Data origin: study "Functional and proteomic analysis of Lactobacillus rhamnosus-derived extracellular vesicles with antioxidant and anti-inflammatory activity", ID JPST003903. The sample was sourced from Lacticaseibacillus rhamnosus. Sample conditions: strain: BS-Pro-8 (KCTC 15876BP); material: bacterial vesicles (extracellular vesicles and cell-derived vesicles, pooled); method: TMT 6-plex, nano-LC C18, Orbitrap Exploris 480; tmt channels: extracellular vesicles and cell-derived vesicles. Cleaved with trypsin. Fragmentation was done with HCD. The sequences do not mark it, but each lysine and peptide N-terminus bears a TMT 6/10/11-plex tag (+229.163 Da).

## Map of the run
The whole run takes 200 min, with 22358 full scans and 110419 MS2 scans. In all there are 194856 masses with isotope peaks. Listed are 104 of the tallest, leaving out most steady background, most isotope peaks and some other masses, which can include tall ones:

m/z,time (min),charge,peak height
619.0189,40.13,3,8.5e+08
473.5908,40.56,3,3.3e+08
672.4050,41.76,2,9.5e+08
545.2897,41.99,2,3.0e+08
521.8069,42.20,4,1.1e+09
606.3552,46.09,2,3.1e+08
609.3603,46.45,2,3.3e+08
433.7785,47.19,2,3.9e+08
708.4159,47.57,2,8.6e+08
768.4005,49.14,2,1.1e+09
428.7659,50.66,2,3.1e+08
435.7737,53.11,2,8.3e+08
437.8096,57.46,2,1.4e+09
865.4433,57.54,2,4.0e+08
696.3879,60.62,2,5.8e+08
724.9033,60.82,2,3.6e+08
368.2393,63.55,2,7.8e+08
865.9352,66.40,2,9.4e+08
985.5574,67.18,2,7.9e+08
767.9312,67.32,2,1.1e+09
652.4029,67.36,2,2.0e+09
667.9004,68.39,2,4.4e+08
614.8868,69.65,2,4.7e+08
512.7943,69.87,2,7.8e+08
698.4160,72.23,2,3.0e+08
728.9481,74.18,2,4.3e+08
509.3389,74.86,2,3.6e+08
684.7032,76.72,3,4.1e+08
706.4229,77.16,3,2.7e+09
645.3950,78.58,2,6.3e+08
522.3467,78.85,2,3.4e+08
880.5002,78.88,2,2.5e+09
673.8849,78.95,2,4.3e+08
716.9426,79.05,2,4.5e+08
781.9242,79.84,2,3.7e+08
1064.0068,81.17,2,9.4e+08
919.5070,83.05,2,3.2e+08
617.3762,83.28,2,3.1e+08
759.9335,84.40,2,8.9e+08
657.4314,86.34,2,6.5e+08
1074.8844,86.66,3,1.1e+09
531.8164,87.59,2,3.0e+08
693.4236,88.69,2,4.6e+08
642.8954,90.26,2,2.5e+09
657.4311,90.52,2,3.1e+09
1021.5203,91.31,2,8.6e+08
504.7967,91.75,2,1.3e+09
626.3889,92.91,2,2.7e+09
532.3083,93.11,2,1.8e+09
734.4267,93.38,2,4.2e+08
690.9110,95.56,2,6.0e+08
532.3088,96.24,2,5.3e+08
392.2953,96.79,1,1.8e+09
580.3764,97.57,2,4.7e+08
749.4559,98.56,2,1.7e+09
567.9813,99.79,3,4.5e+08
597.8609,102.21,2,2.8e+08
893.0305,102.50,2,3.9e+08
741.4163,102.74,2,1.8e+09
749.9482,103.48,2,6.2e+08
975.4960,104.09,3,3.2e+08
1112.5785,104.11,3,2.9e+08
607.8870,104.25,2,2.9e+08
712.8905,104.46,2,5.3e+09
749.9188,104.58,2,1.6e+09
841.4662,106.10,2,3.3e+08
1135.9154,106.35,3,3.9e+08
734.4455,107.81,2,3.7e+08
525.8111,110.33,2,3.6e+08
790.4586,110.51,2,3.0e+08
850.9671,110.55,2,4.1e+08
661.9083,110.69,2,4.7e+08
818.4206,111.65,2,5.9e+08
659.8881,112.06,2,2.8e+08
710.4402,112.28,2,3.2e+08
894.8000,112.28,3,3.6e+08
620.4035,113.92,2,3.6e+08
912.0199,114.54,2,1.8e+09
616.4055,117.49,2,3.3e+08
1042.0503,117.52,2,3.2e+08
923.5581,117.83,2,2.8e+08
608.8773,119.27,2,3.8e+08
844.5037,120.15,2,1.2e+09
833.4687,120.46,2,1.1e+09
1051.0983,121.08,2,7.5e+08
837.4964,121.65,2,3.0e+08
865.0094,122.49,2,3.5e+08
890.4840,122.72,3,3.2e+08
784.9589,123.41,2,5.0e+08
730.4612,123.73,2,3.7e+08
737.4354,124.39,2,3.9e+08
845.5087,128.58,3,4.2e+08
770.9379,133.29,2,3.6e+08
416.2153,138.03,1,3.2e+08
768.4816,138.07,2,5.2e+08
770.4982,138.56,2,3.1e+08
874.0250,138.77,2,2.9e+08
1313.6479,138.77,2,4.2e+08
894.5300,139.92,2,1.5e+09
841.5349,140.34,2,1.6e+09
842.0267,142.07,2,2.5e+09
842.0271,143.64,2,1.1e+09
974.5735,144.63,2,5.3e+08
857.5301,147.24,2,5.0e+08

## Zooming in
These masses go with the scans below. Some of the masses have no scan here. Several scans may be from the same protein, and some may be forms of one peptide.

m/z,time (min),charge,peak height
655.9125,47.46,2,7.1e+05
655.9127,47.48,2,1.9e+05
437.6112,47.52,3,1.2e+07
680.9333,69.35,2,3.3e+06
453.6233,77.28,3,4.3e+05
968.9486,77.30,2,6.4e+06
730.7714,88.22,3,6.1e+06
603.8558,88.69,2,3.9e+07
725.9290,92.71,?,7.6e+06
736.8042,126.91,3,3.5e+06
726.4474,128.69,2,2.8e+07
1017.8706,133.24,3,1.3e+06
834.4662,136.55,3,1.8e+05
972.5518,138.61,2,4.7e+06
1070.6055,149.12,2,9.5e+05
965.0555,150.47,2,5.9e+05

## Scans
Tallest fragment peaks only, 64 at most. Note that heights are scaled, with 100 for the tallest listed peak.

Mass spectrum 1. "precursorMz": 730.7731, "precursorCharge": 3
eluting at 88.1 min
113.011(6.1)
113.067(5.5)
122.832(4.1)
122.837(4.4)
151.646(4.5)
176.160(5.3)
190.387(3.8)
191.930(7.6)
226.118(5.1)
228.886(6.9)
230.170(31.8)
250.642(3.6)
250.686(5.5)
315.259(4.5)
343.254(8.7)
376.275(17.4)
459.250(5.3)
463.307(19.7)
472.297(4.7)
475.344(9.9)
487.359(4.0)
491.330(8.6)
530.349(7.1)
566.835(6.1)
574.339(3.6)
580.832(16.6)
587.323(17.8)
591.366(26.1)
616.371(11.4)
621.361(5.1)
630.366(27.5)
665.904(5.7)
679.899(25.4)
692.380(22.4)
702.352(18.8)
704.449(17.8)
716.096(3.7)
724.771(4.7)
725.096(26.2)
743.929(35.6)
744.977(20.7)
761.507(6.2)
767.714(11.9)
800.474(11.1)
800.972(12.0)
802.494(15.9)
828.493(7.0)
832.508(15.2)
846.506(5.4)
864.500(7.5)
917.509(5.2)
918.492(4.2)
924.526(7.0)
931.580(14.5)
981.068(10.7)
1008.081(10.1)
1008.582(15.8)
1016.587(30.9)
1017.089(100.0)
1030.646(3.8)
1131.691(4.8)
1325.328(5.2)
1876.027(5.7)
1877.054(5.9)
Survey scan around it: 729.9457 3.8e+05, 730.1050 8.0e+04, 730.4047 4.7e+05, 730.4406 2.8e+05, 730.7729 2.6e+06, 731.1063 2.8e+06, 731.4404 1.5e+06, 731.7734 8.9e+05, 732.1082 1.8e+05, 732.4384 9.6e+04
Best candidate: IEDDKTVVQIQSK (0.99)
Peak identities: 743.93: b9++, 230.17: cleaved tag, 630.37: b7++, 725.10: p-NH3+++, 591.37: y3, 679.90: b8++, 744.98: y9++, 463.31: y2, 702.35: b4, 704.45: y4, 587.32: b3, 376.28: y1, 580.83: b6++, 802.49: y10++, 832.51: y5, 931.58: y6, 800.97: b10++ iso1, 800.47: b10++, 343.25: b1, 864.50: b11++, 924.53: y12++, 621.36: b7-H2O++, 1131.69: y8, 472.30: b2, 724.77: p-H2O+++, 315.26: a1, 1030.65: y7, 574.34: y3-NH3

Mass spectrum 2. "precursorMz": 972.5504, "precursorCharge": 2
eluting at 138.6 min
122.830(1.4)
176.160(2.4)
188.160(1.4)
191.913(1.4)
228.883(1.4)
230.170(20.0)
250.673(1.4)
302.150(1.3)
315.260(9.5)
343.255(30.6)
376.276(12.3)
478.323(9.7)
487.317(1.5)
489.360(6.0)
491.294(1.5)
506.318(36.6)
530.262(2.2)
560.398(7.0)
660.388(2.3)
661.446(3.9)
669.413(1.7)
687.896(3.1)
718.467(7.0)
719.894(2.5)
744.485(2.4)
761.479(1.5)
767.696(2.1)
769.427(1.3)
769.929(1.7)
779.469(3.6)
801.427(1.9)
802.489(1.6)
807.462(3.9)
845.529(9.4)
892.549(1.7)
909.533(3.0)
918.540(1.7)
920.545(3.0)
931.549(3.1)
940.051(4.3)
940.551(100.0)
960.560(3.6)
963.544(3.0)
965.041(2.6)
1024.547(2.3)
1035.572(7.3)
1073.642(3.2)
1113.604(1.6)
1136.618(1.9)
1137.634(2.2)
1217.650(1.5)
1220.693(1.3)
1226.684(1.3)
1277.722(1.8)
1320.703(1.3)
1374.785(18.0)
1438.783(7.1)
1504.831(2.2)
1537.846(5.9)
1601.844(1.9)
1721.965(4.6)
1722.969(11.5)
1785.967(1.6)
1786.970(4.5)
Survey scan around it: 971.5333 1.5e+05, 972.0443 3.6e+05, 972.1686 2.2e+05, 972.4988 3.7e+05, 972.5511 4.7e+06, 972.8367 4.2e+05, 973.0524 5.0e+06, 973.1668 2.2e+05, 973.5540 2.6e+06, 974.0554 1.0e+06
Best candidate: LYPGFLDTM[Oxidation]TALK (0.99)
Peak identities: 940.55: p-CH4SO++, 506.32: b2, 343.26: b1, 230.17: cleaved tag, 1374.79: y11-CH4SO, 376.28: y1, 478.32: a2, 315.26: a1, 845.53: y6-CH4SO, 1035.57: b7, 1438.78: y11, 560.40: y3, 489.36: y2, 1537.85: y12-CH4SO, 807.46: b5, 661.45: y4, 960.56: y7-CH4SO, 779.47: a5, 1073.64: y8-CH4SO, 687.90: y11-CH4SO++, 920.55: b6, 963.54: p-H2O++, 909.53: y6, 719.89: y11++, 744.49: y5-CH4SO, 1024.55: y7, 660.39: b4, 530.26: internal-PGFLD, 1504.83: b12-CH4SO, 1137.63: y8, 1601.84: y12, 1136.62: b8, 801.43: y12++, 892.55: a6, 769.93: y12-CH4SO++ iso1, 302.15: internal-PGF, 769.43: y12-CH4SO++, 1320.70: b10-CH4SO

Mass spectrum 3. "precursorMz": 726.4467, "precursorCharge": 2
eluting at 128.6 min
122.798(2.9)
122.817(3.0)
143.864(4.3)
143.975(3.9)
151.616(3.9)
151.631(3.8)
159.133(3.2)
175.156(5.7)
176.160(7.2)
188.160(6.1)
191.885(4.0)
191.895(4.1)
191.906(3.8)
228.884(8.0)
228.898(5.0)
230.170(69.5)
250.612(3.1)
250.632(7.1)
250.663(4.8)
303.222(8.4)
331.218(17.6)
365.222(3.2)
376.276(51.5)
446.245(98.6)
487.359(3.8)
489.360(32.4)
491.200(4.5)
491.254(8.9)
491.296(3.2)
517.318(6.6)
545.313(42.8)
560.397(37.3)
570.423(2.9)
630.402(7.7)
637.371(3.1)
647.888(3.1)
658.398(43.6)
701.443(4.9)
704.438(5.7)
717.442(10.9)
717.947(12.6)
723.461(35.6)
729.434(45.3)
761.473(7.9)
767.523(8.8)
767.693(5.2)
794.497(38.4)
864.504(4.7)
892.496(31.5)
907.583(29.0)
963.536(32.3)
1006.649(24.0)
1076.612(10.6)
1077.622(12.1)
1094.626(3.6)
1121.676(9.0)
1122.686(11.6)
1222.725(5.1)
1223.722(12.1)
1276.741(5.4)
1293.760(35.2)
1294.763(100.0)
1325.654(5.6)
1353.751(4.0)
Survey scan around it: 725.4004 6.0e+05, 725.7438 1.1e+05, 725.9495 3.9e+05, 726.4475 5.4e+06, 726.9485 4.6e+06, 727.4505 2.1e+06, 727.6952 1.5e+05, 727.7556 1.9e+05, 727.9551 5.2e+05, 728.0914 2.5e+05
Best candidate: TDVLAYALK (0.99)
Peak identities: 446.25: b2, 230.17: cleaved tag, 376.28: y1, 729.43: b5, 658.40: b4, 545.31: b3, 794.50: y5, 560.40: y3, 723.46: y4, 489.36: y2, 963.54: b7, 892.50: b6, 907.58: y6, 1006.65: y7, 331.22: b1, 717.95: p-H2O++ iso1, 1077.62: b8 iso1, 1122.69: y8 iso1, 717.44: p-H2O++, 1076.61: b8, 1121.68: y8, 303.22: a1, 630.40: a4, 517.32: a3, 701.44: a5, 864.50: a6

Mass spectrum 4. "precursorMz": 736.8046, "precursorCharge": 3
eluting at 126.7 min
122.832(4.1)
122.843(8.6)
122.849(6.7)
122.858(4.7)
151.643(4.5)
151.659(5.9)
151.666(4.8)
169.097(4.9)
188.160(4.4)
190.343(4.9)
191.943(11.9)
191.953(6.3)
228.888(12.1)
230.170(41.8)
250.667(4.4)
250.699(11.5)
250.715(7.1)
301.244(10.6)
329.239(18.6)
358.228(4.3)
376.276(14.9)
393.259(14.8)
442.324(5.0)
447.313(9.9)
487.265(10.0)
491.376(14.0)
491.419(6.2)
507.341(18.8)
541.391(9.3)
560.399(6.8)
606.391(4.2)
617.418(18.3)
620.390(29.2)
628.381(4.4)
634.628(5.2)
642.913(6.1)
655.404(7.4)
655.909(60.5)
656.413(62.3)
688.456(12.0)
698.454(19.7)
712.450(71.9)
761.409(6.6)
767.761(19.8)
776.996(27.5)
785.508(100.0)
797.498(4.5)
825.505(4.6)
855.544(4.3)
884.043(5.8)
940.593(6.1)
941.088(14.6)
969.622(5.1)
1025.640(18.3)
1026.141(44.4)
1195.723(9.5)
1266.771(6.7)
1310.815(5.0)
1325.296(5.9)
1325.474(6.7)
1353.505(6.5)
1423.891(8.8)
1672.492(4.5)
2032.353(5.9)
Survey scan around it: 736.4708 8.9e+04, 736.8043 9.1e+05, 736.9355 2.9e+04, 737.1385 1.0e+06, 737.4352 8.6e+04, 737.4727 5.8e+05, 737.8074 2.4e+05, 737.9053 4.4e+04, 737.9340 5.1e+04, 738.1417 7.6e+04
Best candidate: VLVDKPEAIPAGLAK (0.99)
Peak identities: 785.51: y6, 712.45: b9++, 656.41: b4, 655.91: b8++, 230.17: cleaved tag, 620.39: b7++, 777.00: y11++, 507.34: b5++, 329.24: b1, 617.42: y4, 376.28: y1, 393.26: y6++, 688.46: y5, 301.24: a1, 447.31: y2, 1195.72: y10, 541.39: b3, 1423.89: b9, 560.40: y3, 940.59: y14++, 884.04: y13++, 969.62: y8, 1310.82: b8, 442.32: b2, 169.10: internal-PA, 825.51: y12-H2O++

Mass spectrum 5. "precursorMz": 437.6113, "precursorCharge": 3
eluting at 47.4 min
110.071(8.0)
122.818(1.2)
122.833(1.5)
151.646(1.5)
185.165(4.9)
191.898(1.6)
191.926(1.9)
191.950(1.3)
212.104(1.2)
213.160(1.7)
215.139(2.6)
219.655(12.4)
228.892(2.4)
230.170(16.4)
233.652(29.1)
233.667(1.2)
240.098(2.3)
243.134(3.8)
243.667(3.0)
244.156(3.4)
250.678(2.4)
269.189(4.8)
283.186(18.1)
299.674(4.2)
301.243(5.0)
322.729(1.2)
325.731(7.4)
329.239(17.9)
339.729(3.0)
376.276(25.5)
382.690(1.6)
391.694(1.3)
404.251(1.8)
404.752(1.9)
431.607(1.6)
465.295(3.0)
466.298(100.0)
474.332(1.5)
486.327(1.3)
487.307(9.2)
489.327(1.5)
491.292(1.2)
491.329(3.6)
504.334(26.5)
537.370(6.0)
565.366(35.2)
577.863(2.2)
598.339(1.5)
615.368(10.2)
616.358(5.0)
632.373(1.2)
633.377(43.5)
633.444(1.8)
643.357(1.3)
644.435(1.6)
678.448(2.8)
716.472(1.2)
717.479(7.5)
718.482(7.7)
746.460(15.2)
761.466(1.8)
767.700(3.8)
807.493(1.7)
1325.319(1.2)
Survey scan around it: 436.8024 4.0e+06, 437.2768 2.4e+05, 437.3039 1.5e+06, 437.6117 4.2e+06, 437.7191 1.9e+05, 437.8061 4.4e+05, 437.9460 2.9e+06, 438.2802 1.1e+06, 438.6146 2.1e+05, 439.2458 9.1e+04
Best candidate: VHVIEQK (0.99)
Peak identities: 466.30: b2, 633.38: y3, 565.37: b3, 233.65: b2++, 504.33: y2, 376.28: y1, 283.19: b3++, 329.24: b1, 230.17: cleaved tag, 746.46: y4, 615.37: y3-H2O, 487.31: y2-NH3, 110.07: imm. H, 537.37: a3, 301.24: a1, 185.17: internal-VI-CO, 243.13: internal-IE, 244.16: y2-NH3++, 339.73: b4++, 678.45: b4, 215.14: internal-IE-CO, 404.75: b5++ iso1, 404.25: b5++, 807.49: b5, 213.16: internal-VI, 431.61: p-H2O+++, 486.33: y2-H2O

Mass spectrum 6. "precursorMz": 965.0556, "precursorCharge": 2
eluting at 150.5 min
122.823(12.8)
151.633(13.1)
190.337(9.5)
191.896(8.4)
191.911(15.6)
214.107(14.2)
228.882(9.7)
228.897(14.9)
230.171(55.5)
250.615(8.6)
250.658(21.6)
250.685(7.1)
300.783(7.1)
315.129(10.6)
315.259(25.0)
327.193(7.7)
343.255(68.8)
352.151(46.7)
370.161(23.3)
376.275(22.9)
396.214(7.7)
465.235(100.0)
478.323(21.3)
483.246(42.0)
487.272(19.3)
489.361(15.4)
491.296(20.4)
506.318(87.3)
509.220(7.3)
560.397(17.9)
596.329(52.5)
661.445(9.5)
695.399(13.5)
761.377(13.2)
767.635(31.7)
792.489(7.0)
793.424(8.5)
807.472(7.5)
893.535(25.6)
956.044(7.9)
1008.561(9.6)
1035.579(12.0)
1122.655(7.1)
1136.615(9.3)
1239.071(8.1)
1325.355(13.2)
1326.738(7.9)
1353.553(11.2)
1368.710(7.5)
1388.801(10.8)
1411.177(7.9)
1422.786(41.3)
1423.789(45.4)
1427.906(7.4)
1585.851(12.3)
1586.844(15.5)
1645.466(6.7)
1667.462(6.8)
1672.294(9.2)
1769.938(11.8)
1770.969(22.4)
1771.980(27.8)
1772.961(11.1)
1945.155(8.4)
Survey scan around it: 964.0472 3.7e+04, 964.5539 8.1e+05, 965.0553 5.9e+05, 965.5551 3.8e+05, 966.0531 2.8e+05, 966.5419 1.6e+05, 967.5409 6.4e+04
Best candidate: LYPGFLDTMTALK selected as M+1 (0.99)
Peak identities: 506.32: b2, 343.26: b1, 230.17: cleaved tag, 1423.79: y11 iso1, 1422.79: y11, 893.54: y6, 315.26: a1, 376.28: y1, 478.32: a2, 560.40: y3, 1586.84: y12 iso1, 489.36: y2, 1585.85: y12, 1035.58: b7, 1008.56: y7, 661.45: y4, 1136.62: b8, 793.42: y12++, 956.04: p-NH3++, 1368.71: b10, 792.49: y5

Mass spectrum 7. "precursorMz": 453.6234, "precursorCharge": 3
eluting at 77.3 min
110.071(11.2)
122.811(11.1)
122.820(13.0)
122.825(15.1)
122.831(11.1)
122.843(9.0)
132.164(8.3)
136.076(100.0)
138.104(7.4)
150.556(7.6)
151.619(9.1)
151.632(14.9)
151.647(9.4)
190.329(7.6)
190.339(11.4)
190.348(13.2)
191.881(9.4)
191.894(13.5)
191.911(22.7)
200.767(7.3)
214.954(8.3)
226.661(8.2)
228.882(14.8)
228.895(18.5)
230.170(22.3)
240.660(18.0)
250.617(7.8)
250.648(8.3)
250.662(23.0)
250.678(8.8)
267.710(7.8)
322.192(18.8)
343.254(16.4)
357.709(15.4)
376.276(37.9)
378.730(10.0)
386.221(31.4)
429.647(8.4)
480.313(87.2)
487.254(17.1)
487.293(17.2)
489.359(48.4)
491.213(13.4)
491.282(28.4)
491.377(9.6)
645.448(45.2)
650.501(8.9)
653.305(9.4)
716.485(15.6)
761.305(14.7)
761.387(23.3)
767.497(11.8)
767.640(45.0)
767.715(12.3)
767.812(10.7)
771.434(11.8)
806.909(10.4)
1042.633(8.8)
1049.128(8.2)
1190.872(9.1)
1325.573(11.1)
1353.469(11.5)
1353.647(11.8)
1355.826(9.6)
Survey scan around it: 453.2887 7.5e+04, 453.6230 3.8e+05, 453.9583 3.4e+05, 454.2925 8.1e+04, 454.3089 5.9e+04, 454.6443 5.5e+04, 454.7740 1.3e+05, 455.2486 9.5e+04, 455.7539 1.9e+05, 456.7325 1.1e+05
Best candidate: LHYAGVLK (0.99)
Peak identities: 136.08: imm. Y, 480.31: b2, 489.36: y2, 645.45: y4, 376.28: y1, 386.22: b5++, 230.17: cleaved tag, 322.19: b3++, 240.66: b2++, 343.25: b1, 716.49: y5, 357.71: b4++, 771.43: b5, 110.07: imm. H

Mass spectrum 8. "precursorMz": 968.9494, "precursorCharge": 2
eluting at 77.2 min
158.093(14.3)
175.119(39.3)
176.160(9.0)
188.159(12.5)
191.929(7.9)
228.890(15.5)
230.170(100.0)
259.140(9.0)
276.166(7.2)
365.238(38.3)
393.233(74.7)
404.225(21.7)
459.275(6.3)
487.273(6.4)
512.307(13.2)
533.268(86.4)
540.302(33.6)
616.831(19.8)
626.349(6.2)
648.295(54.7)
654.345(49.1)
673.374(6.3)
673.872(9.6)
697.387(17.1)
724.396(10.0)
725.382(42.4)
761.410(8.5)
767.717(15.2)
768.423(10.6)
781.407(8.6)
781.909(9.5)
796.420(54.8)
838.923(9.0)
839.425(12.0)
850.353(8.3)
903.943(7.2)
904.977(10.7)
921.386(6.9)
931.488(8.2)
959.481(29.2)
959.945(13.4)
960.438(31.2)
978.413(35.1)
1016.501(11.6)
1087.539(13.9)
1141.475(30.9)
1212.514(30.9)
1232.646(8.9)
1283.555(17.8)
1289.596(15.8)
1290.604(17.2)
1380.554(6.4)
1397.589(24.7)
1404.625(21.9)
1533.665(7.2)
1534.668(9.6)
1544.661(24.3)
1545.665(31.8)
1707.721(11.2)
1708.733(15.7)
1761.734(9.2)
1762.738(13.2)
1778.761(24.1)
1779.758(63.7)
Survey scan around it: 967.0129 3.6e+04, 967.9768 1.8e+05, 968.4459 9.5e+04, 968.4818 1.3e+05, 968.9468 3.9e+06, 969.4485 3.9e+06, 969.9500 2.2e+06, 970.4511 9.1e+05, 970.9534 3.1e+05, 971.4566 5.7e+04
Best candidate: YFNAAYGASDDEQTR (0.99)
Peak identities: 230.17: cleaved tag, 533.27: y4, 393.23: b1, 796.42: b5, 648.30: y5, 654.35: b3, 725.38: b4, 175.12: y1, 365.24: a1, 978.41: y9, 540.30: b2, 1545.67: y14 iso1, 960.44: p-NH3++, 1141.48: y10, 1212.51: y11, 959.48: b6, 1397.59: y13, 1544.66: y14, 1404.63: b11, 404.23: y3, 1283.56: y12, 1290.60: b10 iso1, 697.39: a4, 1289.60: b10, 158.09: y1-NH3, 1087.54: b8, 959.95: p-H2O++, 512.31: a2, 1016.50: b7, 768.42: a5, 1534.67: b12 iso1, 259.14: y2-NH3, 850.35: y7, 931.49: a6, 1533.67: b12, 276.17: y2, 921.39: y8, 1380.55: y13-NH3, 626.35: a3

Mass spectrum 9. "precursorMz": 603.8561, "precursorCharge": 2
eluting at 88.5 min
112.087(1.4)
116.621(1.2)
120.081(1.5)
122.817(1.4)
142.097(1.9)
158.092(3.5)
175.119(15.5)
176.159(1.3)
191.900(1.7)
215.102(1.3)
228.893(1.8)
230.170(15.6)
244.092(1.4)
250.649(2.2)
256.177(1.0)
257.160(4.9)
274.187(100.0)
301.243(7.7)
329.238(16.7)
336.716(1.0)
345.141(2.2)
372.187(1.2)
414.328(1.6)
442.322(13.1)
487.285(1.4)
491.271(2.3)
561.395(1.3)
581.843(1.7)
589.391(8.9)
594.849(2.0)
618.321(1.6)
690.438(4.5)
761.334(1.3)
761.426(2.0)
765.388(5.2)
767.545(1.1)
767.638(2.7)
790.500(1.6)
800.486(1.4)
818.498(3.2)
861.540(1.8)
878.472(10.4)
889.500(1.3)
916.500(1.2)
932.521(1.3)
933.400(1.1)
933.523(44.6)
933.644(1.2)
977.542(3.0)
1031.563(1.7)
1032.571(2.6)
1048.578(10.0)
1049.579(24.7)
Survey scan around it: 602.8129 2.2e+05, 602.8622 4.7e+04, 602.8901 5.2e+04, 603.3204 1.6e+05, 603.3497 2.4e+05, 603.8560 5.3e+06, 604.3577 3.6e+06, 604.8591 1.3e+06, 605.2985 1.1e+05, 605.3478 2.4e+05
Best candidate: VIFTQDVR (0.99)
Peak identities: 274.19: y2, 933.52: b6, 329.24: b1, 230.17: cleaved tag, 175.12: y1, 442.32: b2, 878.47: y7, 589.39: b3, 301.24: a1, 765.39: y6, 257.16: y2-NH3, 690.44: b4, 158.09: y1-NH3, 818.50: b5, 345.14: internal-TQD, 594.85: p-H2O++, 618.32: y5, 790.50: a5, 414.33: a2, 120.08: imm. F, 800.49: b5-H2O, 112.09: imm. R-NH3, 244.09: internal-QD, 215.10: internal-DV, 561.40: a3, 372.19: y3-NH3, 916.50: b6-NH3, 256.18: y2-H2O

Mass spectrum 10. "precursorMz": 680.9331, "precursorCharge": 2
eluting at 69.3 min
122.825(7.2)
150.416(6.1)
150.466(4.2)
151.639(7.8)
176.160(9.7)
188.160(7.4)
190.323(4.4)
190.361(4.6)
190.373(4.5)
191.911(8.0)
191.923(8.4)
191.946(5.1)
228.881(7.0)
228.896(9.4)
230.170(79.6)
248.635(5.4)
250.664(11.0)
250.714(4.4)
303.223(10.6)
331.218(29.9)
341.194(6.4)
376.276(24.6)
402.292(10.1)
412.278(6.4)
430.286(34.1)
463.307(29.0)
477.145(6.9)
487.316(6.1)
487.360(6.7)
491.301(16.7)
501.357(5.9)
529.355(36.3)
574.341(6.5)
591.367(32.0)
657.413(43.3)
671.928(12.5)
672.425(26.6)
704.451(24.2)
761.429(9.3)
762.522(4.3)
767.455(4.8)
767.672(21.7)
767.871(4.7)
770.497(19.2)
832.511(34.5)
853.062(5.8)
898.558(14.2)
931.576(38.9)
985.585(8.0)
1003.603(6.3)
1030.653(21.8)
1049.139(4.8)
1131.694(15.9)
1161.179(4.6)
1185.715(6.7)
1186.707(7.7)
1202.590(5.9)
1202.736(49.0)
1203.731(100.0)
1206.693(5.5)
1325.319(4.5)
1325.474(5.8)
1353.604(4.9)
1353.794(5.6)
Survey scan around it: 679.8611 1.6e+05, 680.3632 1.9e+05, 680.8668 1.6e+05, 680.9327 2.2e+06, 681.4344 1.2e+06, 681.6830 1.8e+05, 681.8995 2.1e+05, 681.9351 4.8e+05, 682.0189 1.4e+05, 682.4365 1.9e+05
Against scan 1, this peptide measures about 829.45 Da lighter. Recurring here: that scan's y1, y2, y3, y4, y5, y6 and y7.
Best candidate: TVVQIQSK (0.99)
Peak identities: 230.17: cleaved tag, 657.41: b4, 931.58: y6, 529.36: b3, 832.51: y5, 430.29: b2, 591.37: y3, 331.22: b1, 463.31: y2, 672.43: p-NH3++, 376.28: y1, 704.45: y4, 1030.65: y7, 770.50: b5, 898.56: b6, 671.93: p-H2O++, 303.22: a1, 402.29: a2, 985.59: b7, 574.34: y3-NH3, 412.28: b2-H2O, 501.36: a3

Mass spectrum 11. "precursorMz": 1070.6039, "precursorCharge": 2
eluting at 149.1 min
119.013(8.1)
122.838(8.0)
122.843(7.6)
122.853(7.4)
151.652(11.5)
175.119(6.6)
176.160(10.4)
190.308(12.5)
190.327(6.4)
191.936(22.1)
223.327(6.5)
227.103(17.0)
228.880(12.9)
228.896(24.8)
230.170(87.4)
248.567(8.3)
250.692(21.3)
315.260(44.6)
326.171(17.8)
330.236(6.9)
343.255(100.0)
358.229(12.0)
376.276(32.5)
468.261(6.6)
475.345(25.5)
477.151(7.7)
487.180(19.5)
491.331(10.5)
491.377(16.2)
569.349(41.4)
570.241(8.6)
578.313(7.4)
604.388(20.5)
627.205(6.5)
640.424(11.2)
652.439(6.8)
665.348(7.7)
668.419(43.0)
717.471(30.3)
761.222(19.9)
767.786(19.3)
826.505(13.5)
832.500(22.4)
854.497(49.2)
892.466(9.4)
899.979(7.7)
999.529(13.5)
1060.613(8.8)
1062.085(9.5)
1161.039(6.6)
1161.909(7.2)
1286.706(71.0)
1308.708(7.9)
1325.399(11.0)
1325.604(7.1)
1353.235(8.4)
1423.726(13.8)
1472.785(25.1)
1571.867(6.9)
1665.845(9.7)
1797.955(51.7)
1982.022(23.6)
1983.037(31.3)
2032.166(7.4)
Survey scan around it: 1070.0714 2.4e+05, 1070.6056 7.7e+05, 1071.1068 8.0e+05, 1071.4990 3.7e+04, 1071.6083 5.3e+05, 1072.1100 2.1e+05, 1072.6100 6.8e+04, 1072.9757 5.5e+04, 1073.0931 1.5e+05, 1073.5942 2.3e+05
Best candidate: LPEVWPELDDIEVK (0.99)
Peak identities: 343.26: b1, 230.17: cleaved tag, 1286.71: y9, 1797.96: y13, 854.50: b5, 315.26: a1, 668.42: b4, 569.35: b3, 376.28: y1, 717.47: y4, 475.35: y2, 1472.79: y10, 832.50: y5, 604.39: y3, 326.17: internal-PEV, 227.10: internal-PE, 1423.73: b10, 826.51: a5, 640.42: a4, 1665.85: b12, 1062.09: p-NH3++, 1060.61: y7, 570.24: internal-PELDD, 1308.71: b9, 1571.87: y11

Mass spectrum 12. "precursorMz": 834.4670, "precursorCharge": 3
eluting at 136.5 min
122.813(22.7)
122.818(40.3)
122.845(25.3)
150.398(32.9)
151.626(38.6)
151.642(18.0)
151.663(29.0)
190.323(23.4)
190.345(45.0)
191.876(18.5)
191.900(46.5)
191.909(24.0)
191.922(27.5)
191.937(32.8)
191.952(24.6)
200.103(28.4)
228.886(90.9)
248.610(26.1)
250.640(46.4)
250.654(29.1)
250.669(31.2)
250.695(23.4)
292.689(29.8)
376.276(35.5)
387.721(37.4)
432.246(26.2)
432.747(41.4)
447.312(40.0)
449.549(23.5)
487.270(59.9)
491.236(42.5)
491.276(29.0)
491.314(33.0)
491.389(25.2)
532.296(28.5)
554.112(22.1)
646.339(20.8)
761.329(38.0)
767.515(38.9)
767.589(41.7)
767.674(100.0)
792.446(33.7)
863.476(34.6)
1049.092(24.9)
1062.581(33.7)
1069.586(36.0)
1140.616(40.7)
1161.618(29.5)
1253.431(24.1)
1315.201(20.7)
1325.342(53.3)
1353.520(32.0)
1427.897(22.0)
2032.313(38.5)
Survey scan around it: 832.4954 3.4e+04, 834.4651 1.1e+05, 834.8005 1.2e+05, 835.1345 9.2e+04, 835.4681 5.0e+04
Best candidate: SGGFTLAQAVSLADLEQHAK (0.90)
Peak identities: 1140.62: y8, 447.31: y2, 1069.59: y7, 376.28: y1, 863.48: b7, 1062.58: b9, 792.45: b6, 292.69: y3++

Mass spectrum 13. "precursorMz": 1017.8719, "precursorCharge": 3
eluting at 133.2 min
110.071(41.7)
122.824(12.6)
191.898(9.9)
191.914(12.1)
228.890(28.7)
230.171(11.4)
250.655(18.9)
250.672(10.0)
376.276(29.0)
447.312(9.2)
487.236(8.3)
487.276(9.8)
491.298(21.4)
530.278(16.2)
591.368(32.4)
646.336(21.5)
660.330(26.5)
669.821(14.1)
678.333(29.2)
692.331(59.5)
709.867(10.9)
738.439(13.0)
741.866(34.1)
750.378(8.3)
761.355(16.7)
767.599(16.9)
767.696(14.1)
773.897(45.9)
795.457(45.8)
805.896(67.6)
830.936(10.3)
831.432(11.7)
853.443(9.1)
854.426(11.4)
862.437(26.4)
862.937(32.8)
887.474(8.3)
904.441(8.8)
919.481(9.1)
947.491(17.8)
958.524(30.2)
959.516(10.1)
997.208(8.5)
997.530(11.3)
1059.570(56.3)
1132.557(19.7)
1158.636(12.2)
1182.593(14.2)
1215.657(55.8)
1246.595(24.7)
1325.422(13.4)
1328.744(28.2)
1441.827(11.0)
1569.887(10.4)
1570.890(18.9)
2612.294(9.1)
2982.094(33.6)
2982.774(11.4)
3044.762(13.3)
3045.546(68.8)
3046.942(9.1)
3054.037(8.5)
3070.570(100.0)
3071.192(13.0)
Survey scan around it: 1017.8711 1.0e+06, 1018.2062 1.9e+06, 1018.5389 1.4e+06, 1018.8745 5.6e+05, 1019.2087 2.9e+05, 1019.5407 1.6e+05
Best candidate: ANDM[Oxidation]IGGLDNHVQLLGVTYGFGSAK (0.99)
Peak identities: 805.90: b13++, 692.33: b11++, 1059.57: y8, 1215.66: y10, 795.46: y6, 110.07: imm. H, 741.87: b12++, 862.94: b14++ iso1, 591.37: y4, 958.52: y7, 376.28: y1, 1328.74: y11, 862.44: b14++, 1246.60: b10, 1132.56: b9, 1570.89: y13 iso1, 947.49: b16++, 530.28: b3, 1182.59: b10-CH4SO, 738.44: y5, 1158.64: y9, 230.17: cleaved tag, 1441.83: y12, 1569.89: y13, 447.31: y2, 904.44: b7

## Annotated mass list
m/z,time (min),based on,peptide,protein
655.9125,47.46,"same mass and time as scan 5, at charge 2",VHVIEQK,rplI
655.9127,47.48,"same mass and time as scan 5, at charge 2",VHVIEQK,rplI
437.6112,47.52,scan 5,VHVIEQK,rplI
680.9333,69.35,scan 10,TVVQIQSK,rplI
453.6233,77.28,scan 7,LHYAGVLK,truB
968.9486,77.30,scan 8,YFNAAYGASDDEQTR,HAD family hydrolase (A0A508YL11)
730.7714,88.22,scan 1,IEDDKTVVQIQSK,rplI
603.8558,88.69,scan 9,VIFTQDVR,rplI
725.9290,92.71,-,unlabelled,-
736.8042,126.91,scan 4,VLVDKPEAIPAGLAK,HAD family hydrolase (A0A508YL11)
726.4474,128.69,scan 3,TDVLAYALK,HAD family hydrolase (A0A508YL11)
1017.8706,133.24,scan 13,ANDM[Oxidation]IGGLDNHVQLLGVTYGFGSAK,HAD family hydrolase (A0A508YL11)
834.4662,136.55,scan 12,SGGFTLAQAVSLADLEQHAK,truB
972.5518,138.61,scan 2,LYPGFLDTM[Oxidation]TALK,HAD family hydrolase (A0A508YL11)
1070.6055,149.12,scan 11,LPEVWPELDDIEVK,HAD family hydrolase (A0A508YL11)
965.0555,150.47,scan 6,LYPGFLDTMTALK selected as M+1,HAD family hydrolase (A0A508YL11)

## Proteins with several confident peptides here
- Scans 1, 5, 9 and 10: 4 peptides of Large ribosomal subunit protein bL9 (rplI, A0A2A5L320). These scans cover residues 3-10, 72-84 and 145-151 of its 151 residues.
- Scans 2, 3, 4, 6, 8, 11 and 13: 6 peptides of HAD family hydrolase (E6L36_11280, A0A508YL11). These scans cover residues 52-65, 85-97, 126-140, 144-152, 168-192 and 201-215 of its 218 residues.
- Scans 7 and 12: 2 peptides of tRNA pseudouridine synthase B (truB, A0AAX0K3H8). These scans cover residues 204-223 and 271-278 of its 301 residues.